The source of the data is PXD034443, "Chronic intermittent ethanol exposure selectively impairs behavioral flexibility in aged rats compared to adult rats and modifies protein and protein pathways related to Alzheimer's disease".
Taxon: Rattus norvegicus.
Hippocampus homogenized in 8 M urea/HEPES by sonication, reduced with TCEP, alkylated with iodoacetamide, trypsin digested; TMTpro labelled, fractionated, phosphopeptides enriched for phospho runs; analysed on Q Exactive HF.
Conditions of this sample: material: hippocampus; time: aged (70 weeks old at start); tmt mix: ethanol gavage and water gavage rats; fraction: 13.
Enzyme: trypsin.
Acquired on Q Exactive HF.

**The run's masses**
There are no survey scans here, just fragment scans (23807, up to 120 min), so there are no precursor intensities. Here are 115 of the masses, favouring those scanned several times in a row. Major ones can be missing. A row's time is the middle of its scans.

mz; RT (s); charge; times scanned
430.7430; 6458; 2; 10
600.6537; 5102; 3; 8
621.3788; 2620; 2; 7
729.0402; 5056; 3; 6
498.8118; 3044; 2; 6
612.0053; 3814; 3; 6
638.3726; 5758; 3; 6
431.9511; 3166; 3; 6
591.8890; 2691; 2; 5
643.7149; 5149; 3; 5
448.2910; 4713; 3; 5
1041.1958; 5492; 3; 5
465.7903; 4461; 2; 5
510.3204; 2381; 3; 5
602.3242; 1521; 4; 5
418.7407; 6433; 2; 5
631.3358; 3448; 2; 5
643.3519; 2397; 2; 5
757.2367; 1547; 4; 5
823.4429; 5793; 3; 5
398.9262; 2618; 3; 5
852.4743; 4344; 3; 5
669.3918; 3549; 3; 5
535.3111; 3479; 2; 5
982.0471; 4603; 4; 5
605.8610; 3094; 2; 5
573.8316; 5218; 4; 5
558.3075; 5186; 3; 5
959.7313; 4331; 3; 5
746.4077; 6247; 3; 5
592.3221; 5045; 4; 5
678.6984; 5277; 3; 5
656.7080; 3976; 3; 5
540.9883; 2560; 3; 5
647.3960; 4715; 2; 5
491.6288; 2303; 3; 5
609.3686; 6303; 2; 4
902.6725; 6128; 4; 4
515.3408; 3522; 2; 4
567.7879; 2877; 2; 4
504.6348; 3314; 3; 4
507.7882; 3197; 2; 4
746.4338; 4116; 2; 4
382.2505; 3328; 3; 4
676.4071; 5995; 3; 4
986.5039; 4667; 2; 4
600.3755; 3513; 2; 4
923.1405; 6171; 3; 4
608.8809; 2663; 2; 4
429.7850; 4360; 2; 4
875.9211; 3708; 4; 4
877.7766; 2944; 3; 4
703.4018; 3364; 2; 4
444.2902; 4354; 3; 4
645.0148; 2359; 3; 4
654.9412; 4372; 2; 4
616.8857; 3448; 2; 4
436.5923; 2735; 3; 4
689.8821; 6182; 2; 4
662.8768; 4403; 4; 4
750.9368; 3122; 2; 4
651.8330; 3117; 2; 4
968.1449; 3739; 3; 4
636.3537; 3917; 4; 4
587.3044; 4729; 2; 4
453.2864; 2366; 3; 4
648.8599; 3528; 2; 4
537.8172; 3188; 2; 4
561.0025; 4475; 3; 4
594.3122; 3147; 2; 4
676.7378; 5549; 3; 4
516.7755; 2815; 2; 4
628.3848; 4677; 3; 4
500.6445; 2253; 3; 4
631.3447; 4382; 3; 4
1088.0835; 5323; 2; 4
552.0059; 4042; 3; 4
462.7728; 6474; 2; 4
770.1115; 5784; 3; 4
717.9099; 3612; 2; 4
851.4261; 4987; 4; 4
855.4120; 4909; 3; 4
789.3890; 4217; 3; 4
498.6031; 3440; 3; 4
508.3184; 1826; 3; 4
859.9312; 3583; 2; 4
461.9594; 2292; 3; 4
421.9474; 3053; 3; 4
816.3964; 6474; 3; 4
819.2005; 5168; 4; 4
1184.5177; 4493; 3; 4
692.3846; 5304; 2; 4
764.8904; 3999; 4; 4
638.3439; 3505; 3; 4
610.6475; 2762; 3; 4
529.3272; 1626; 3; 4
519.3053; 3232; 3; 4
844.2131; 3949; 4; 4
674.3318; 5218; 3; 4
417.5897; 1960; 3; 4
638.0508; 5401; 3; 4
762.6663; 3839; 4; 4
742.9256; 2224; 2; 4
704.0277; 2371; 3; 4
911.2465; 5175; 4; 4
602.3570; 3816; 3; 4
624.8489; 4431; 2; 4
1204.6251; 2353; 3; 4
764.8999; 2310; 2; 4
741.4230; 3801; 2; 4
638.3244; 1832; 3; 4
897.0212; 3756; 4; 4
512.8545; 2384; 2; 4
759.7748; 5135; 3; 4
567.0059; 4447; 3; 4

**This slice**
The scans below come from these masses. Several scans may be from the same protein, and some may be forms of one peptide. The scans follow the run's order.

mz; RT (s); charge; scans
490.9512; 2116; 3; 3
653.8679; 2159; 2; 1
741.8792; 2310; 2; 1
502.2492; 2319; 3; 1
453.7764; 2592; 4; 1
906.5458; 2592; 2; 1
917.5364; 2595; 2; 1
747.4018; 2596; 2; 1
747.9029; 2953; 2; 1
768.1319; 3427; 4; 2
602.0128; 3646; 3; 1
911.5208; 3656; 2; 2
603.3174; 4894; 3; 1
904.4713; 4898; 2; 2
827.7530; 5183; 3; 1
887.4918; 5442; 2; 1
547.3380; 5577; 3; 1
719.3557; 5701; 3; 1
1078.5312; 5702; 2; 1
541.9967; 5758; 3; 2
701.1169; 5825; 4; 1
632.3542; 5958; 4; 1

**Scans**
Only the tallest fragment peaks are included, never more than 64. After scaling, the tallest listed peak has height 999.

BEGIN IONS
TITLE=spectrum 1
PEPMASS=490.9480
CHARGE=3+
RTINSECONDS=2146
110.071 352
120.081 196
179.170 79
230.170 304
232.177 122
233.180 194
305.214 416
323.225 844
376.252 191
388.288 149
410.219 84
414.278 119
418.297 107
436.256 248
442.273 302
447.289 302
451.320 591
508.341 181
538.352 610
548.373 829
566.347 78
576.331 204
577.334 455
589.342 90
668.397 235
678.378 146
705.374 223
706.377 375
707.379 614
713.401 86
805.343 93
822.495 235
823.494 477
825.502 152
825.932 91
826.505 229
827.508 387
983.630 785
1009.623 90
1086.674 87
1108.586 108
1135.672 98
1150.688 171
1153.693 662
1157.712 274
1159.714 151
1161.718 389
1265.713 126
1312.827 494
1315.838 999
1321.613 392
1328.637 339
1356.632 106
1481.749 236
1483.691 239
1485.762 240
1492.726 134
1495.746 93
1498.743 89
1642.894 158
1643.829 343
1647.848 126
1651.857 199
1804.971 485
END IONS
Best candidate: [TMTpro]-AAEEVESK[TMTpro]
Assignment confidence: 90%
Source protein: Coiled-coil-helix-coiled-coil-helix domain containing 3 (Chchd3, A0A8I6AD55)
Annotated peaks:
305.214 → cleaved tag
376.252 → b1
447.289 → b2
451.320 → y1
538.352 → y2
576.331 → b3
705.374 → b4

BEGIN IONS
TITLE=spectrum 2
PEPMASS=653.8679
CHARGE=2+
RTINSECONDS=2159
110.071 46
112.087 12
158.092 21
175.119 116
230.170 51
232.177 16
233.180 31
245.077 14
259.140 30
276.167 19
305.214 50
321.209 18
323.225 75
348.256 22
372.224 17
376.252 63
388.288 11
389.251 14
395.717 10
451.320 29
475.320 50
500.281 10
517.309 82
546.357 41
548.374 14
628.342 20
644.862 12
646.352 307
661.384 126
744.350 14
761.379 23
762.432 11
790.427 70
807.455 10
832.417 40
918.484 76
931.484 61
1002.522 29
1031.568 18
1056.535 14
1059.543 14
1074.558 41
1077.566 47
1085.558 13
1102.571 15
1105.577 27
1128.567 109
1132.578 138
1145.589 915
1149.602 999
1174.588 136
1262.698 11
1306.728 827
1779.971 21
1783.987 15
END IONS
Best candidate: [TMTpro]-AVAN[Deamidated]EQLTR
Assignment confidence: 99%
Source protein: Coiled-coil-helix-coiled-coil-helix domain containing 3 (Chchd3, A0A8I6AD55)
Annotated peaks:
112.087 → R-NH3 immonium
158.092 → y1-NH3
175.119 → y1
259.140 → y2-NH3
276.167 → y2
305.214 → cleaved tag
348.256 → a1
372.224 → y3-NH3
376.252 → b1
389.251 → y3
475.320 → b2
500.281 → y4-NH3
517.309 → y4
546.357 → b3
628.342 → y5-H2O
644.862 → p-H2O++
646.352 → y5
661.384 → b4
744.350 → y6-NH3
761.379 → y6
762.432 → a5
790.427 → b5
832.417 → y7
918.484 → b6
931.484 → y8
1031.568 → b7
1306.728 → p

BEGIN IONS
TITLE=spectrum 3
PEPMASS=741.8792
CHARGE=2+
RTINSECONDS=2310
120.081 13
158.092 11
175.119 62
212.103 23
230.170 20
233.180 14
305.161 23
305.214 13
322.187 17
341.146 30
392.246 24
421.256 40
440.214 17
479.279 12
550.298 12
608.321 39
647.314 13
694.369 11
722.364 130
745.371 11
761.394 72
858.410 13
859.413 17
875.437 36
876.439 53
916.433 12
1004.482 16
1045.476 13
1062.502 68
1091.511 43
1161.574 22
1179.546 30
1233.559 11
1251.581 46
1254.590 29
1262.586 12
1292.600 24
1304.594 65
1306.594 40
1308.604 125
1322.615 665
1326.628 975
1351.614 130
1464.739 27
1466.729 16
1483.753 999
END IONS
Best candidate: [TMTpro]-SSENPNEVFR
Assignment confidence: 99%
Source protein: Ubiquitin carboxyl-terminal hydrolase (Usp5, A6ILL7)
Annotated peaks:
120.081 → F immonium
158.092 → y1-NH3
175.119 → y1
305.161 → y2-NH3
305.214 → cleaved tag
322.187 → y2
392.246 → b1
421.256 → y3
479.279 → b2
550.298 → y4
608.321 → b3
647.314 → y5-NH3
694.369 → a4
722.364 → b4
761.394 → y6
858.410 → y7-NH3
875.437 → y7
916.433 → b6-NH3
1004.482 → y8
1045.476 → b7-NH3
1062.502 → b7
1091.511 → y9
1161.574 → b8

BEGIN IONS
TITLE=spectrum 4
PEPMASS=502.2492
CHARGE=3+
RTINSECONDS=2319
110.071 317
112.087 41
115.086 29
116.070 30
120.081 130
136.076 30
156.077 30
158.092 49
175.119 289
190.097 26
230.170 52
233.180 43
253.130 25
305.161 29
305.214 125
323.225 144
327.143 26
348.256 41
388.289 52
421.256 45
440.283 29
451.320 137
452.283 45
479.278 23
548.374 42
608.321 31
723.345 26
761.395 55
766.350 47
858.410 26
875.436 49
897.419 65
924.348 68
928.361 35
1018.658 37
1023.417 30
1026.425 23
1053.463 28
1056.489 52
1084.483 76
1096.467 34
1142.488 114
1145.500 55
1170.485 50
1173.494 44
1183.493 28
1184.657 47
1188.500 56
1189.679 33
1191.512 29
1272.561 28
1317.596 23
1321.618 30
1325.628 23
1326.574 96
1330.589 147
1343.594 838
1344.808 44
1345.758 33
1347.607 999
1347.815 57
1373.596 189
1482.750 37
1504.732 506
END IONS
Best candidate: [TMTpro]-SSENPNEVFR plus a sodium ion in place of a proton (+21.982 Da), site not determined
Assignment confidence: 40%
Not ruled out: another sequence or form (60%)
Source protein: Ubiquitin carboxyl-terminal hydrolase (Usp5, A6ILL7), if the peptide is right
Annotated peaks:
112.087 → R-NH3 immonium
120.081 → F immonium
158.092 → y1-NH3
175.119 → y1
305.161 → y2-NH3
305.214 → cleaved tag
421.256 → y3
479.278 → b2
608.321 → b3
766.350 → y6-NH3
897.419 → y7
1056.489 → a7
1084.483 → b7
1096.467 → y9-NH3
1504.732 → p

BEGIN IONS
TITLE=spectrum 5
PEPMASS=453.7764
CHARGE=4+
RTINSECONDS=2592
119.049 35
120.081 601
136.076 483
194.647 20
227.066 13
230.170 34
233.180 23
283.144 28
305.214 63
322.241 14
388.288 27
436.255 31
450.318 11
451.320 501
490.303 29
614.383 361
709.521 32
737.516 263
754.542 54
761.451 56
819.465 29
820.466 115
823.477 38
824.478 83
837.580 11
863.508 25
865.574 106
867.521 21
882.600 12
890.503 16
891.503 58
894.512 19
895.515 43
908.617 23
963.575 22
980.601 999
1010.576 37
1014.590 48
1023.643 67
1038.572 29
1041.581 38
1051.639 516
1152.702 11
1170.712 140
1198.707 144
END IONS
Best candidate: [TMTpro]-K[TMTpro]QDAFYK[TMTpro]
Assignment confidence: 99%
Source protein: Coiled-coil-helix-coiled-coil-helix domain containing 3 (Chchd3, A0A8I6AD55)
Annotated peaks:
120.081 → F immonium
136.076 → Y immonium
305.214 → cleaved tag
451.320 → y1
614.383 → y2
709.521 → a1
737.516 → b1
761.451 → y3
837.580 → a2
865.574 → b2
963.575 → b3-NH3
980.601 → b3
1023.643 → a4
1051.639 → b4
1170.712 → a5
1198.707 → b5

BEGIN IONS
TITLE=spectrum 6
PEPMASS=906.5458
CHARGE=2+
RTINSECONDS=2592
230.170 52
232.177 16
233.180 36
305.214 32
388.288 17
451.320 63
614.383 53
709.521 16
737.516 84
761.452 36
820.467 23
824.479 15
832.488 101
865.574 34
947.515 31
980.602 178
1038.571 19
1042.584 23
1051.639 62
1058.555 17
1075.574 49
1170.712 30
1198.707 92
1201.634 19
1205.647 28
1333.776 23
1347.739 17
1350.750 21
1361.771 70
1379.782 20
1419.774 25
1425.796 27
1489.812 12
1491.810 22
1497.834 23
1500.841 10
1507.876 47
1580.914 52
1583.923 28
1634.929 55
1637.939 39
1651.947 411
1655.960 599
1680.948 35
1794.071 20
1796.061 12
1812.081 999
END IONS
The same neutral mass as scan 5, at another charge and at about the same time. Recurring here: that scan's b1, b2, b3, b4, b5, y1, y2 and y3.
Best candidate: [TMTpro]-K[TMTpro]QDAFYK[TMTpro]
Assignment confidence: 99%
Source protein: Coiled-coil-helix-coiled-coil-helix domain containing 3 (Chchd3, A0A8I6AD55)
Annotated peaks:
305.214 → cleaved tag
451.320 → y1
614.383 → y2
709.521 → a1
737.516 → b1
761.452 → y3
832.488 → y4
865.574 → b2
947.515 → y5
980.602 → b3
1051.639 → b4
1058.555 → y6-NH3
1075.574 → y6
1170.712 → a5
1198.707 → b5
1333.776 → a6
1361.771 → b6
1812.081 → p

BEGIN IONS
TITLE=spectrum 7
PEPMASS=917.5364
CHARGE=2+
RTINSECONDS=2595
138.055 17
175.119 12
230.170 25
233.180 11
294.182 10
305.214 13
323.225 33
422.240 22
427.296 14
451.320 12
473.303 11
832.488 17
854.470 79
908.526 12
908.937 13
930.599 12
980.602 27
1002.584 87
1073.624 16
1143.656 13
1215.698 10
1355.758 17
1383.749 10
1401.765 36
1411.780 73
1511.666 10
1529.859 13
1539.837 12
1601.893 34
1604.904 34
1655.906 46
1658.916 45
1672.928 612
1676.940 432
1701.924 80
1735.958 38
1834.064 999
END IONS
Best candidate: [TMTpro]-K[TMTpro]QDAFYK[TMTpro] with a sodium ion in place of a proton (+21.982 Da) (unlocalised)
Assignment confidence: 30%
Not ruled out: another sequence or form (70%)
Source protein: Coiled-coil-helix-coiled-coil-helix domain containing 3 (Chchd3, A0A8I6AD55), if the peptide is right
Annotated peaks:
305.214 → cleaved tag
451.320 → y1
832.488 → y4
908.526 → p-H2O++
1002.584 → b3
1073.624 → b4
1355.758 → a6
1383.749 → b6
1834.064 → p

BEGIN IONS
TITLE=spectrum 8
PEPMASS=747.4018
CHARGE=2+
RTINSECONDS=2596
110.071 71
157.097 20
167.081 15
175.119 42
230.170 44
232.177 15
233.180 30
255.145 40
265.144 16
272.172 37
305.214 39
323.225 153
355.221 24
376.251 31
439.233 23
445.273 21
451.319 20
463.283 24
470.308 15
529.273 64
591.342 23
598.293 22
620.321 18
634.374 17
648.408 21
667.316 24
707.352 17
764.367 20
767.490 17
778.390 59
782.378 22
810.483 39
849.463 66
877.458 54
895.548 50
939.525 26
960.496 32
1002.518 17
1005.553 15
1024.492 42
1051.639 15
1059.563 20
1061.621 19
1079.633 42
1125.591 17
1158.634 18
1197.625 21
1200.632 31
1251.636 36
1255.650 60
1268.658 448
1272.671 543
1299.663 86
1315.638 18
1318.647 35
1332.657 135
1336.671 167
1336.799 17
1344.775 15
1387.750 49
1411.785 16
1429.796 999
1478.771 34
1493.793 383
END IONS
Best candidate: [TMTpro]-GEESAVM[Oxidation]VVPR
Assignment confidence: 90%
Source protein: Carboxypeptidase Q (Cpq, Q6IRK9)
Annotated peaks:
175.119 → y1
255.145 → y2-NH3
272.172 → y2
305.214 → cleaved tag
463.283 → a2
470.308 → y4
620.321 → b3
707.352 → b4
778.390 → b5
810.483 → y8-CH4SO
849.463 → a6
877.458 → b6
939.525 → y9-CH4SO
960.496 → b7-CH4SO
1024.492 → b7
1059.563 → b8-CH4SO
1158.634 → b9-CH4SO
1493.793 → p

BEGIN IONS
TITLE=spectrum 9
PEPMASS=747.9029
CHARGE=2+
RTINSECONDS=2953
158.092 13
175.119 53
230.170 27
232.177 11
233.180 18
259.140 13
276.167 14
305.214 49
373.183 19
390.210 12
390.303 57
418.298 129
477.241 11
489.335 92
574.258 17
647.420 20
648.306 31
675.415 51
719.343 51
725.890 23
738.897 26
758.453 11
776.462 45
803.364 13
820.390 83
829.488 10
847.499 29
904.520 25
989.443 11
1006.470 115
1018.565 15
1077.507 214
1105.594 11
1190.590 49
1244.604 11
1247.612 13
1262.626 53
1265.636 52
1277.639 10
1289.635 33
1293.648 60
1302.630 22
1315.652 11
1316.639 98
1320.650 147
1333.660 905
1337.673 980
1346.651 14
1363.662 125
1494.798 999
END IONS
Best candidate: [TMTpro]-LAWTAGNSNTR
Assignment confidence: 99%
Source protein: Non-selective voltage-gated ion channel VDAC1 (Vdac1, Q9Z2L0)
Annotated peaks:
158.092 → y1-NH3
175.119 → y1
259.140 → y2-NH3
276.167 → y2
305.214 → cleaved tag
373.183 → y3-NH3
390.210 → y3
390.303 → a1
418.298 → b1
477.241 → y4
489.335 → b2
574.258 → y5-NH3
647.420 → a3
648.306 → y6
675.415 → b3
719.343 → y7
738.897 → p-H2O++
758.453 → b4-H2O
776.462 → b4
803.364 → y8-NH3
820.390 → y8
829.488 → b5-H2O
847.499 → b5
904.520 → b6
989.443 → y9-NH3
1006.470 → y9
1018.565 → b7
1077.507 → y10
1105.594 → b8
1494.798 → p

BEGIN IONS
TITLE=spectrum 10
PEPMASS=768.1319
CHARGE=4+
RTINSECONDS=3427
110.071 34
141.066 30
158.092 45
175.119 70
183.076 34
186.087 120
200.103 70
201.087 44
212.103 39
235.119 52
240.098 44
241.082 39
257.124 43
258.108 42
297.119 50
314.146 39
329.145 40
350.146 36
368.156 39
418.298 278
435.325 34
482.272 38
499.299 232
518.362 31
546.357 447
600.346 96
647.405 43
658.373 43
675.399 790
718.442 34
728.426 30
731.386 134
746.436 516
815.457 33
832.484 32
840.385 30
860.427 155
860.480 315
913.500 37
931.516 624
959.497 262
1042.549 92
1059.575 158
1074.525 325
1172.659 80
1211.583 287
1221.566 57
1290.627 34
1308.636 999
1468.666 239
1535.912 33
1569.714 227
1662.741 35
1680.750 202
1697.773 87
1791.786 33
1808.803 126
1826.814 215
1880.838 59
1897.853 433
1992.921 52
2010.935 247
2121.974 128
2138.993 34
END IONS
Best candidate: [TMTpro]-LQEANAQLAEQTC[Carbamidomethyl]PHDVEMTPVQR
Assignment confidence: 99%
Source protein: Lethal(2) giant larvae protein homolog 1 (Llgl1, G3V6I1)
Annotated peaks:
110.071 → H immonium
158.092 → y1-NH3
175.119 → y1
183.076 → int(EA-H2O)
186.087 → int(AN)
200.103 → int(AQ)
201.087 → int(EA)
235.119 → int(PH)
240.098 → int(QE-H2O)
257.124 → int(ANA)
258.108 → int(QE)
314.146 → int(NAQ)
329.145 → int(QEA)
350.146 → int(PHD)
418.298 → b1
482.272 → y4-NH3
499.299 → y4
518.362 → a2
546.357 → b2
600.346 → y5
647.405 → a3
658.373 → b3-NH3
675.399 → b3
718.442 → a4
728.426 → b4-H2O
731.386 → y6
746.436 → b4
832.484 → a5
840.385 → y14-H2O++
860.427 → y7
860.480 → b5
913.500 → b6-H2O
931.516 → b6
959.497 → y8
1042.549 → b7-NH3
1059.575 → b7
1074.525 → y9
1172.659 → b8
1211.583 → y10
1290.627 → y11-H2O
1308.636 → y11
1468.666 → y12
1569.714 → y13
1680.750 → y14-NH3
1697.773 → y14
1808.803 → y15-H2O
1826.814 → y15
1880.838 → y16-NH3
1897.853 → y16
1992.921 → y17-H2O
2010.935 → y17
2121.974 → y18-NH3
2138.993 → y18

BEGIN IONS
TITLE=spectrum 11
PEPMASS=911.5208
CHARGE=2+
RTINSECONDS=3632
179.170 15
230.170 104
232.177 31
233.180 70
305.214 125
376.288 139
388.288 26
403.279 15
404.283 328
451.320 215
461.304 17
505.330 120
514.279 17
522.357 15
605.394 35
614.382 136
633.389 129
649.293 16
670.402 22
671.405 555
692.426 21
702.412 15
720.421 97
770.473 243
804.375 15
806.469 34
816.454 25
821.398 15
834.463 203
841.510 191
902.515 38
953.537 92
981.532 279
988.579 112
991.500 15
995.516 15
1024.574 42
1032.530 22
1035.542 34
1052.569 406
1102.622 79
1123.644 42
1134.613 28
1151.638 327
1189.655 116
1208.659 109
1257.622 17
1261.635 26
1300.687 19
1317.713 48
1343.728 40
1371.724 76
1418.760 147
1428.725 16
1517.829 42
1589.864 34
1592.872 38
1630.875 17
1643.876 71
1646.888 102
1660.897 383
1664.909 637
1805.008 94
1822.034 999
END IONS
Best candidate: [TMTpro]-VTQSNFAVGYK[TMTpro]
Assignment confidence: 99%
Source protein: Non-selective voltage-gated ion channel VDAC1 (Vdac1, Q9Z2L0)
Annotated peaks:
305.214 → cleaved tag
376.288 → a1
404.283 → b1
451.320 → y1
505.330 → b2
605.394 → a3
614.382 → y2
633.389 → b3
671.405 → y3
692.426 → a4
702.412 → b4-H2O
720.421 → b4
770.473 → y4
806.469 → a5
816.454 → b5-H2O
834.463 → b5
841.510 → y5
902.515 → p-H2O++
953.537 → a6
981.532 → b6
988.579 → y6
1024.574 → a7
1035.542 → b7-NH3
1052.569 → b7
1102.622 → y7
1123.644 → a8
1134.613 → b8-NH3
1151.638 → b8
1189.655 → y8
1208.659 → b9
1300.687 → y9-NH3
1317.713 → y9
1343.728 → a10
1371.724 → b10
1418.760 → y10
1822.034 → p

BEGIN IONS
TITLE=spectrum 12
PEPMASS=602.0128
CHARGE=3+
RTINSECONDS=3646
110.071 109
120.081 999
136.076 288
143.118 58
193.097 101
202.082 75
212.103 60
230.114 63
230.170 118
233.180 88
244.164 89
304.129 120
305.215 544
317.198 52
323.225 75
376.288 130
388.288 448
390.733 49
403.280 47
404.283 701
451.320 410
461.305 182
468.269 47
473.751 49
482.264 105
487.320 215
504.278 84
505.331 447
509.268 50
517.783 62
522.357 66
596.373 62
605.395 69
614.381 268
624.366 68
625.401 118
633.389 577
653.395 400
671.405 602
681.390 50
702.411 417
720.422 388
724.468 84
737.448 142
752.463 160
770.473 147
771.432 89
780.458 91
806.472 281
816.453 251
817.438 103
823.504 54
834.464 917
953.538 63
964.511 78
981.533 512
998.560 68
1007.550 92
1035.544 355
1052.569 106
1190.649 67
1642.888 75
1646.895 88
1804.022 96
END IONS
Best candidate: not identified

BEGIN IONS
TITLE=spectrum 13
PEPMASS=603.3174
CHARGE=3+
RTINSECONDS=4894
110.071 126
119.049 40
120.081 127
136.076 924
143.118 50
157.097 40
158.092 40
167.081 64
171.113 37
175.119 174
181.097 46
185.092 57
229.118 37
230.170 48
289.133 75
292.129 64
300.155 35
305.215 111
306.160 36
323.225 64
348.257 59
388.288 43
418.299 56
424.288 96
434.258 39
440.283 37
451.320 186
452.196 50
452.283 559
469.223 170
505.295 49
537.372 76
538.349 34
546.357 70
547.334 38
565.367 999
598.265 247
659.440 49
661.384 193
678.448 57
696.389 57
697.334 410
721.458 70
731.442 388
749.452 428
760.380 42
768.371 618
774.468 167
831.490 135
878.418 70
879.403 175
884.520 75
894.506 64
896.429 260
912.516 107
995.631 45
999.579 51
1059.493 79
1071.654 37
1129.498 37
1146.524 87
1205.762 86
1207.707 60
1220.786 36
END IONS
Best candidate: [TMTpro]-FLPSYQAVEYMR
Assignment confidence: 99%
Source protein: N(4)-(Beta-N-acetylglucosaminyl)-L-asparaginase (Aga, P30919)
Annotated peaks:
120.081 → F immonium
136.076 → Y immonium
143.118 → int(AV-CO)
157.097 → int(PS-CO)
158.092 → y1-NH3
167.081 → int(PS-H2O)
171.113 → int(AV)
175.119 → y1
185.092 → int(PS)
229.118 → int(VE)
289.133 → y2-NH3
292.129 → int(YQ)
300.155 → int(AVE)
305.215 → cleaved tag
306.160 → y2
424.288 → a1
452.196 → y3-NH3
452.283 → b1
469.223 → y3
537.372 → a2
565.367 → b2
598.265 → y4
697.334 → y5
721.458 → a4
731.442 → b4-H2O
749.452 → b4
768.371 → y6
878.418 → y7-H2O
879.403 → y7-NH3
884.520 → a5
894.506 → b5-H2O
896.429 → y7
912.516 → b5
1059.493 → y8
1129.498 → y9-NH3
1146.524 → y9
Probably co-isolated: [TMTpro]-LEGGIGVSLINK[TMTpro] (3+, m/z 603.38): y1 451.320, b4 661.384, y3 678.448, b5 774.468, b6 831.490

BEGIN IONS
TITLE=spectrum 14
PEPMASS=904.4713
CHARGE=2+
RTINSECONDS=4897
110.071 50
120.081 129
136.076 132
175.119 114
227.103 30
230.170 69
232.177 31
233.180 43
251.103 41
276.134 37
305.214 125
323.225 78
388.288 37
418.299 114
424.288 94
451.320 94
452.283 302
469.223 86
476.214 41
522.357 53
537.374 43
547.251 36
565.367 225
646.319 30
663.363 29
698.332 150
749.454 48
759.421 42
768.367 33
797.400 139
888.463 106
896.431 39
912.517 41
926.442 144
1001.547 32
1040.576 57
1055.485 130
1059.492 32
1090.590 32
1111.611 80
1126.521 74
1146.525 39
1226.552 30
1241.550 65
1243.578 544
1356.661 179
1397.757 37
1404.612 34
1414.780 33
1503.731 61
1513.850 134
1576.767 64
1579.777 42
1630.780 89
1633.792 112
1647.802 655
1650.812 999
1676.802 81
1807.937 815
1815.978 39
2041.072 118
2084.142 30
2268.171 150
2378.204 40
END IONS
Same neutral mass as scan 13, in a different charge state and at about the same time. Shared peaks include that scan's b4, b5, y1, y3, y6, y7, y8 and y9.
Best candidate: [TMTpro]-FLPSYQAVEYMR
Assignment confidence: 99%
Source protein: N(4)-(Beta-N-acetylglucosaminyl)-L-asparaginase (Aga, P30919)
Annotated peaks:
120.081 → F immonium
136.076 → Y immonium
175.119 → y1
305.214 → cleaved tag
424.288 → a1
452.283 → b1
469.223 → y3
476.214 → int(PSYQ)
537.374 → a2
547.251 → int(PSYQA)
565.367 → b2
646.319 → int(PSYQAV)
749.454 → b4
768.367 → y6
896.431 → y7
912.517 → b5
1040.576 → b6
1059.492 → y8
1111.611 → b7
1146.525 → y9
1226.552 → y10-NH3
1243.578 → y10
1356.661 → y11
1807.937 → p

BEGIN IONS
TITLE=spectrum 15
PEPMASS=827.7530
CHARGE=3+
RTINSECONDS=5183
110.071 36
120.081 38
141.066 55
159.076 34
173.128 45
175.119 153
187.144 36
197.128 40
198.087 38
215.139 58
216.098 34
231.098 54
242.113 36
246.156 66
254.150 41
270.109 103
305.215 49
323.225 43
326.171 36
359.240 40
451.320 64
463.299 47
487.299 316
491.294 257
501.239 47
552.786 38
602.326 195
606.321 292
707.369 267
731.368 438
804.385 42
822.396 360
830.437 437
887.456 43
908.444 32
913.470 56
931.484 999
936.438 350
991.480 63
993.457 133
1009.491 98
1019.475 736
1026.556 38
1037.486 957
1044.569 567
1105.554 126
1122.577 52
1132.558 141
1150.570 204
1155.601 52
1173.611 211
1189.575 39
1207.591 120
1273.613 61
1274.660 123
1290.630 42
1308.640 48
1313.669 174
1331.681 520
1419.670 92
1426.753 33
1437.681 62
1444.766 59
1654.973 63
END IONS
Best candidate: [TMTpro]-WN[Deamidated]TDNTLGTEITVEDQLAR
Assignment confidence: 99%
Source protein: Non-selective voltage-gated ion channel VDAC1 (Vdac1, Q9Z2L0)
Annotated peaks:
141.066 → int(GT-H2O)
159.076 → int(GT)
175.119 → y1
187.144 → int(TL-CO)
197.128 → int(TL-H2O)
198.087 → int(NT-H2O)
215.139 → int(TL)
216.098 → int(NT)
231.098 → int(TE)
246.156 → y2
305.215 → cleaved tag
359.240 → y3
463.299 → a1
487.299 → y4
491.294 → b1
602.326 → y5
606.321 → b2
707.369 → b3
731.368 → y6
804.385 → b4-H2O
822.396 → b4
830.437 → y7
908.444 → a5
913.470 → y8-H2O
931.484 → y8
936.438 → b5
1009.491 → a6
1019.475 → b6-H2O
1026.556 → y9-H2O
1037.486 → b6
1044.569 → y9
1122.577 → a7
1132.558 → b7-H2O
1150.570 → b7
1155.601 → y10-H2O
1173.611 → y10
1189.575 → b8-H2O
1207.591 → b8
1274.660 → y11
1290.630 → b9-H2O
1308.640 → b9
1313.669 → y12-H2O
1331.681 → y12
1419.670 → b10-H2O
1426.753 → y13-H2O
1437.681 → b10
1444.766 → y13

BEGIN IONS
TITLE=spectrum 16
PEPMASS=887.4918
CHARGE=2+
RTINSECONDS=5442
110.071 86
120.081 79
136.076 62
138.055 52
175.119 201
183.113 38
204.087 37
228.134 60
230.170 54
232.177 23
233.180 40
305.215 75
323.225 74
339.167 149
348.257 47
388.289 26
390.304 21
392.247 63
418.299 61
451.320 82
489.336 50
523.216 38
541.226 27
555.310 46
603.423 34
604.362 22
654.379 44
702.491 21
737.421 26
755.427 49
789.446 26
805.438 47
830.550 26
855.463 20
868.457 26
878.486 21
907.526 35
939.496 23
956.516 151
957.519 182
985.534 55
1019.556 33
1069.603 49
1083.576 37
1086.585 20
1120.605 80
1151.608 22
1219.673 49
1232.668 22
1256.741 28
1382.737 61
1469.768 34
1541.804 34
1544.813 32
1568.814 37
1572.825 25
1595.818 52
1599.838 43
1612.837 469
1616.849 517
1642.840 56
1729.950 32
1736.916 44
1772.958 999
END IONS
Best candidate: [TMTpro]-SYVTMVTTALIDR
Assignment confidence: 99%
Source protein: Cytoplasmic linker associated protein 2 (Clasp2, A0A8I5ZKF9)
Annotated peaks:
136.076 → Y immonium
175.119 → y1
305.215 → cleaved tag
392.247 → b1
555.310 → b2
654.379 → b3
737.421 → b4-H2O
755.427 → b4
789.446 → y7
868.457 → b5-H2O
878.486 → p-H2O++
985.534 → b6
1019.556 → y9
1086.585 → b7
1120.605 → y10
1219.673 → y11
1382.737 → y12

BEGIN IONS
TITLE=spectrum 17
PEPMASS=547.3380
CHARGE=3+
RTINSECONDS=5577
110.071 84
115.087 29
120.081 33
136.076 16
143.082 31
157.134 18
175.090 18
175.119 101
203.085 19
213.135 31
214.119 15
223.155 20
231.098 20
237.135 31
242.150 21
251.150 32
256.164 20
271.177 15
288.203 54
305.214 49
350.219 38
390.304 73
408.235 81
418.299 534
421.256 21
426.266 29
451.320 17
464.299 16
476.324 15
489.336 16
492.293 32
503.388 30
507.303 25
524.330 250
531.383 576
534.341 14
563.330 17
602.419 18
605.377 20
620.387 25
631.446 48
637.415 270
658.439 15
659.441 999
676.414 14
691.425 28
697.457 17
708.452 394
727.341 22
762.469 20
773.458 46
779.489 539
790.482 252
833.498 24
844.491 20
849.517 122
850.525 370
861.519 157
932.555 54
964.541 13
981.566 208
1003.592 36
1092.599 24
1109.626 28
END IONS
Best candidate: [TMTpro]-LIQMAAALVHIR
Assignment confidence: 99%
Source protein: 2',5'-phosphodiesterase 12 (Pde12, Q6AXQ5)
Annotated peaks:
110.071 → H immonium
115.087 → int(AA-CO)
143.082 → int(AA)
175.090 → int(MA-CO)
175.119 → y1
203.085 → int(MA)
213.135 → y3++
214.119 → int(AAA)
223.155 → int(HI-CO)
237.135 → int(VH)
242.150 → int(IQ)
251.150 → int(HI)
256.164 → int(AAL)
271.177 → y2-NH3
288.203 → y2
305.214 → cleaved tag
350.219 → int(LVH)
390.304 → a1
408.235 → y3-NH3
418.299 → b1
421.256 → int(ALVH)
503.388 → a2
507.303 → y4-NH3
524.330 → y4
531.383 → b2
620.387 → y5-NH3
631.446 → a3
637.415 → y5
659.441 → b3
691.425 → y6-NH3
708.452 → y6
762.469 → y7-NH3
773.458 → b4-NH3
779.489 → y7
790.482 → b4
833.498 → y8-NH3
844.491 → b5-NH3
850.525 → y8
861.519 → b5
932.555 → b6
964.541 → y9-NH3
981.566 → y9
1003.592 → b7
1092.599 → y10-NH3
1109.626 → y10

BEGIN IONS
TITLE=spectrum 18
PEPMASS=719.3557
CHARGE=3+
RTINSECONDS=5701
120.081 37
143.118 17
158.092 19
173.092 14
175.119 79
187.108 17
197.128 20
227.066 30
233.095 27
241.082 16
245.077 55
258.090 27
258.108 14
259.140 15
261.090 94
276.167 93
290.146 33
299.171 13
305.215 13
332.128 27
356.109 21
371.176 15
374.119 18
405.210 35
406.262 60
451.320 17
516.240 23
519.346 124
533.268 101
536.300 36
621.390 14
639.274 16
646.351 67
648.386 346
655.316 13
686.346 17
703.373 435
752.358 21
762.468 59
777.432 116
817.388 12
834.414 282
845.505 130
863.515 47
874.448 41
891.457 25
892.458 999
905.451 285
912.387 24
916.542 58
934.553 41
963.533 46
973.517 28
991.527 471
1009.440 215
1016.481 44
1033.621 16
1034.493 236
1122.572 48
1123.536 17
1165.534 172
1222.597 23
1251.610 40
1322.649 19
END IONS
Best candidate: [TMTpro]-TLEEDVMEAMGIQETR
Assignment confidence: 99%
Source protein: Large ribosomal subunit protein uL24m (Mrpl24, Q66H47)
Annotated peaks:
158.092 → y1-NH3
175.119 → y1
227.066 → int(ED-H2O)
233.095 → int(ME-CO)
245.077 → int(ED)
258.108 → int(QE)
259.140 → y2-NH3
261.090 → int(ME)
276.167 → y2
299.171 → int(GIQ)
305.215 → cleaved tag
332.128 → int(MEA)
356.109 → int(EED-H2O)
374.119 → int(EED)
405.210 → y3
406.262 → b1
516.240 → y4-NH3
519.346 → b2
533.268 → y4
646.351 → y5
648.386 → b3
686.346 → y6-NH3
703.373 → y6
777.432 → b4
817.388 → y7-NH3
834.414 → y7
874.448 → b5-H2O
892.458 → b5
905.451 → y8
963.533 → a6
973.517 → b6-H2O
991.527 → b6
1016.481 → y9-H2O
1034.493 → y9
1122.572 → b7
1165.534 → y10
1251.610 → b8
1322.649 → b9

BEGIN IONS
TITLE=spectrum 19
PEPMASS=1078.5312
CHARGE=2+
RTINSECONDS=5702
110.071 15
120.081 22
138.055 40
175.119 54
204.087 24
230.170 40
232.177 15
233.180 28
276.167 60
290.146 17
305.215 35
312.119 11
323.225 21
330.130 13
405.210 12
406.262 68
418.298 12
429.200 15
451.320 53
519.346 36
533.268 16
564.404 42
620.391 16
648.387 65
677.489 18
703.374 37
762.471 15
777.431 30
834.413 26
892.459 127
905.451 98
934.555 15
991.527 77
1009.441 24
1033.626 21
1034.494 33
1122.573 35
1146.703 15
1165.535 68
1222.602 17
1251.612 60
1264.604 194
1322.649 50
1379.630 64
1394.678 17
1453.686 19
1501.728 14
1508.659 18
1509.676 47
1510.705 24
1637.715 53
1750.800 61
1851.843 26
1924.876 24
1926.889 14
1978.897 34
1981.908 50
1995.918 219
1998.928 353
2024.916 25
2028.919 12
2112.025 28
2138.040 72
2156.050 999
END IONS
Same neutral mass as scan 18, at another charge and at about the same time. Shared peaks include scan 18's y2, y3, y4, y6, y7, y8, y9 and y10.
Best candidate: [TMTpro]-TLEEDVMEAMGIQETR
Assignment confidence: 99%
Source protein: Large ribosomal subunit protein uL24m (Mrpl24, Q66H47)
Annotated peaks:
175.119 → y1
276.167 → y2
305.215 → cleaved tag
405.210 → y3
406.262 → b1
519.346 → b2
533.268 → y4
620.391 → a3
648.387 → b3
703.374 → y6
777.431 → b4
834.413 → y7
892.459 → b5
905.451 → y8
991.527 → b6
1034.494 → y9
1122.573 → b7
1165.535 → y10
1251.612 → b8
1264.604 → y11
1322.649 → b9
1379.630 → y12
1453.686 → b10
1510.705 → b11
1637.715 → y14
1750.800 → y15
2156.050 → p

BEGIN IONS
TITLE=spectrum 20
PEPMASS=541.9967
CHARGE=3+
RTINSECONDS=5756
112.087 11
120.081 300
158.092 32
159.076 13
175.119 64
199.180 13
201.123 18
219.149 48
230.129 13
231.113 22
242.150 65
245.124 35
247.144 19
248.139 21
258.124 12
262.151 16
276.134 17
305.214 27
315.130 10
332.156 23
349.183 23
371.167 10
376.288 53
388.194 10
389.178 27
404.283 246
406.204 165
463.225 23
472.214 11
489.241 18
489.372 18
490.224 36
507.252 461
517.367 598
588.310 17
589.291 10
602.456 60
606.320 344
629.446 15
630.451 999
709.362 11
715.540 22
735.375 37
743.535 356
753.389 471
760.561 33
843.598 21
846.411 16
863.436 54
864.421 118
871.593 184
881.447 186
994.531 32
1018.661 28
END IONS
Best candidate: [TMTpro]-VLLLQFVTGSSR
Assignment confidence: 99%
Source protein: E3 ubiquitin-protein ligase HACE1 (Hace1, D3ZBM7)
Annotated peaks:
112.087 → R-NH3 immonium
120.081 → F immonium
158.092 → y1-NH3
159.076 → int(TG)
175.119 → y1
201.123 → int(VT)
219.149 → int(FV-CO)
242.150 → int(LQ)
245.124 → y2-NH3
247.144 → int(FV)
248.139 → int(QF-CO)
262.151 → y2
276.134 → int(QF)
305.214 → cleaved tag
332.156 → y3-NH3
349.183 → y3
376.288 → a1
388.194 → y4-H2O
389.178 → y4-NH3
404.283 → b1
406.204 → y4
489.241 → y5-H2O
489.372 → a2
490.224 → y5-NH3
507.252 → y5
517.367 → b2
588.310 → y6-H2O
589.291 → y6-NH3
602.456 → a3
606.320 → y6
630.451 → b3
715.540 → a4
735.375 → y7-H2O
743.535 → b4
753.389 → y7
843.598 → a5
863.436 → y8-H2O
864.421 → y8-NH3
871.593 → b5
881.447 → y8
994.531 → y9
1018.661 → b6

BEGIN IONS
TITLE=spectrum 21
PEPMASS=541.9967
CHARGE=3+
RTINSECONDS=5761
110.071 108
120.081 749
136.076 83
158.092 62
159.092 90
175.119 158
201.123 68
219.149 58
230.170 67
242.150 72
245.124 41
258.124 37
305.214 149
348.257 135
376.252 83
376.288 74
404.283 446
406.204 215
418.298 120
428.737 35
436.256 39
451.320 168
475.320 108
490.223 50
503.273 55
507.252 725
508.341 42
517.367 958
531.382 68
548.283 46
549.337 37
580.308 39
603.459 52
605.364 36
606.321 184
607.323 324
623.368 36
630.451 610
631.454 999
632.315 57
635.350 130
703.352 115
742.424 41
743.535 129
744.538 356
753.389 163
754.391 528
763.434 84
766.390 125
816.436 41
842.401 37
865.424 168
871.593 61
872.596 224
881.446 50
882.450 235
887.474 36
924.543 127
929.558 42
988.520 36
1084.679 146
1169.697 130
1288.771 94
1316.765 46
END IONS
Same precursor as scan 20 and at about the same time. Shared peaks include that scan's b4, b5, y1, y4, y5, y6, y7 and y8.
Best candidate: [TMTpro]-VLLLQFVTGSSR
Assignment confidence: 99%
Source protein: E3 ubiquitin-protein ligase HACE1 (Hace1, D3ZBM7)
Annotated peaks:
120.081 → F immonium
158.092 → y1-NH3
175.119 → y1
201.123 → int(VT)
242.150 → int(LQ)
245.124 → y2-NH3
305.214 → cleaved tag
376.288 → a1
404.283 → b1
406.204 → y4
490.223 → y5-NH3
507.252 → y5
517.367 → b2
606.321 → y6
630.451 → b3
743.535 → b4
753.389 → y7
871.593 → b5
881.446 → y8

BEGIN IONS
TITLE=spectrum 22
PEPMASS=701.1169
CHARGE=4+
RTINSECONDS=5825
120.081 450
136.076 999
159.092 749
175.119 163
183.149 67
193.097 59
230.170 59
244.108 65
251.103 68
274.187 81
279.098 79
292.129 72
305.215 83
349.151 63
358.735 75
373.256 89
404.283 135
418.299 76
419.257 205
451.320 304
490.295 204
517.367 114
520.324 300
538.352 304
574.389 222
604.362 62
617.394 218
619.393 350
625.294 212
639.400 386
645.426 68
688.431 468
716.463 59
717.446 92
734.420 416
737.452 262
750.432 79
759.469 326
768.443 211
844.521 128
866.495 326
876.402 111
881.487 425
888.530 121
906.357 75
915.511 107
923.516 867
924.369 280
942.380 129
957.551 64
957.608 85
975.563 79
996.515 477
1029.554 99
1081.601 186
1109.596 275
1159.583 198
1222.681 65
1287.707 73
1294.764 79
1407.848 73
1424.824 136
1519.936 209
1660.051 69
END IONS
Best candidate: [TMTpro]-VLGYEGWLAGYQMNFETSK[TMTpro]
Assignment confidence: 99%
Source protein: Non-selective voltage-gated ion channel VDAC1 (Vdac1, Q9Z2L0)
Annotated peaks:
120.081 → F immonium
136.076 → Y immonium
159.092 → W immonium
244.108 → int(GW)
292.129 → int(YQ)
305.215 → cleaved tag
349.151 → int(GYQ)
404.283 → b1
451.320 → y1
517.367 → b2
538.352 → y2
574.389 → b3
639.400 → y3
737.452 → b4
750.432 → y4-H2O
768.443 → y4
866.495 → b5
915.511 → y5
923.516 → b6
1029.554 → y6
1081.601 → a7
1109.596 → b7
1222.681 → b8

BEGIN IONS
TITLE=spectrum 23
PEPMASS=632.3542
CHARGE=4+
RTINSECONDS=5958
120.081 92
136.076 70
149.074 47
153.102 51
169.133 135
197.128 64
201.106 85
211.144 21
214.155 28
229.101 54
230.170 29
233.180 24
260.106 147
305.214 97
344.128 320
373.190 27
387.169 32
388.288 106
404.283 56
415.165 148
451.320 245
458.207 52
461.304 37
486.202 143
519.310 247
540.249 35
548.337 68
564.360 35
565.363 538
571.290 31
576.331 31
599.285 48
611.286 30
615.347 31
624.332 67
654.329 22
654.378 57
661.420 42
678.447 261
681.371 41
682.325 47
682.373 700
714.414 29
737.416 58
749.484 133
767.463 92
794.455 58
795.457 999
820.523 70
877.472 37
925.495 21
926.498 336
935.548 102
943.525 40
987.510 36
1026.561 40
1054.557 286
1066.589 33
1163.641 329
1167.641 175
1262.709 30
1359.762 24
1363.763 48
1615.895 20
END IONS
Best candidate: [TMTpro]-VDYIMQLPVPMDAALNK[TMTpro]
Assignment confidence: 99%
Source protein: Ubiquitin carboxyl-terminal hydrolase (Usp5, A6ILL7)
Annotated peaks:
136.076 → Y immonium
169.133 → int(PV-CO)
197.128 → int(PV)
201.106 → int(PM-CO)
211.144 → int(LP)
229.101 → int(PM)
260.106 → int(MQ)
305.214 → cleaved tag
344.128 → int(PMD)
373.190 → int(IMQ)
404.283 → b1
415.165 → int(PMDA)
451.320 → y1
486.202 → int(PMDAA)
519.310 → b2
540.249 → int(PVPMD)
548.337 → y2-NH3
565.363 → y2
599.285 → int(PMDAAL)
611.286 → int(PVPMDA)
654.378 → a3
661.420 → y3-NH3
678.447 → y3
682.373 → b3
749.484 → y4
767.463 → a4
795.457 → b4
820.523 → y5
926.498 → b5
935.548 → y6
1026.561 → a6
1054.557 → b6
1066.589 → y7
1163.641 → y8
1167.641 → b7
1262.709 → y9
1359.762 → y10
1363.763 → b9

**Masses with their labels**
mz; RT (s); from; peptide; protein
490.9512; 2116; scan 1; [TMTpro]-AAEEVESK[TMTpro]; Chchd3
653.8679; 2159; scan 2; [TMTpro]-AVAN[Deamidated]EQLTR; Chchd3
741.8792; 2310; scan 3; [TMTpro]-SSENPNEVFR; Usp5
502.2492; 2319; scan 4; [TMTpro]-SSENPNEVFR and a sodium ion in place of a proton (+21.982 Da), position not fixed by the fragments (only a guess); Usp5, if the peptide is right
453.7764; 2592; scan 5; [TMTpro]-K[TMTpro]QDAFYK[TMTpro]; Chchd3
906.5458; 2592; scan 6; [TMTpro]-K[TMTpro]QDAFYK[TMTpro]; Chchd3
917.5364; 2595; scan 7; [TMTpro]-K[TMTpro]QDAFYK[TMTpro], carrying a sodium ion in place of a proton (+21.982 Da) at an undetermined site (only a guess); Chchd3, if the peptide is right
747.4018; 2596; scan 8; [TMTpro]-GEESAVM[Oxidation]VVPR; Cpq
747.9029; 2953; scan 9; [TMTpro]-LAWTAGNSNTR; Vdac1
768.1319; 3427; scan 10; [TMTpro]-LQEANAQLAEQTC[Carbamidomethyl]PHDVEMTPVQR; Llgl1
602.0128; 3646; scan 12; no label; -
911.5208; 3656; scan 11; [TMTpro]-VTQSNFAVGYK[TMTpro]; Vdac1
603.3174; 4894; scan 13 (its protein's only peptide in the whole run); [TMTpro]-FLPSYQAVEYMR; Aga (rests on one peptide)
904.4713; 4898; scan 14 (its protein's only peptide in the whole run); [TMTpro]-FLPSYQAVEYMR; Aga (rests on one peptide)
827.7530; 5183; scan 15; [TMTpro]-WN[Deamidated]TDNTLGTEITVEDQLAR; Vdac1
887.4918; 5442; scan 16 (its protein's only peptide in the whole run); [TMTpro]-SYVTMVTTALIDR; Clasp2 (rests on one peptide)
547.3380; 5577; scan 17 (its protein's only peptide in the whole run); [TMTpro]-LIQMAAALVHIR; Pde12 (rests on one peptide)
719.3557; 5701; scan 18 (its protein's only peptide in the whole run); [TMTpro]-TLEEDVMEAMGIQETR; Mrpl24 (rests on one peptide)
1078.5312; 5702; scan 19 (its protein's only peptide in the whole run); [TMTpro]-TLEEDVMEAMGIQETR; Mrpl24 (rests on one peptide)
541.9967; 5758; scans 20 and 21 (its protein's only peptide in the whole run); [TMTpro]-VLLLQFVTGSSR; Hace1 (rests on one peptide)
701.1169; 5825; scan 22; [TMTpro]-VLGYEGWLAGYQMNFETSK[TMTpro]; Vdac1
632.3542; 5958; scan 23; [TMTpro]-VDYIMQLPVPMDAALNK[TMTpro]; Usp5

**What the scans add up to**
- Scans 1, 2, 5 and 6: 3 peptides of Coiled-coil-helix-coiled-coil-helix domain containing 3 (Chchd3, A0A8I6AD55). These scans cover residues 96-104, 141-147 and 171-178 of its 232 residues. Scan 7 may belong here too.
- Scans 3 and 23: 2 peptides of Ubiquitin carboxyl-terminal hydrolase (Usp5, A6ILL7). These scans cover residues 453-462 and 483-499 of its 858 residues. Scan 4 may belong here too.
- Scans 9, 11, 15 and 22: 4 peptides of Non-selective voltage-gated ion channel VDAC1 (Vdac1, Q9Z2L0). These scans cover residues 75-93, 143-161, 164-174 and 208-218 of its 283 residues.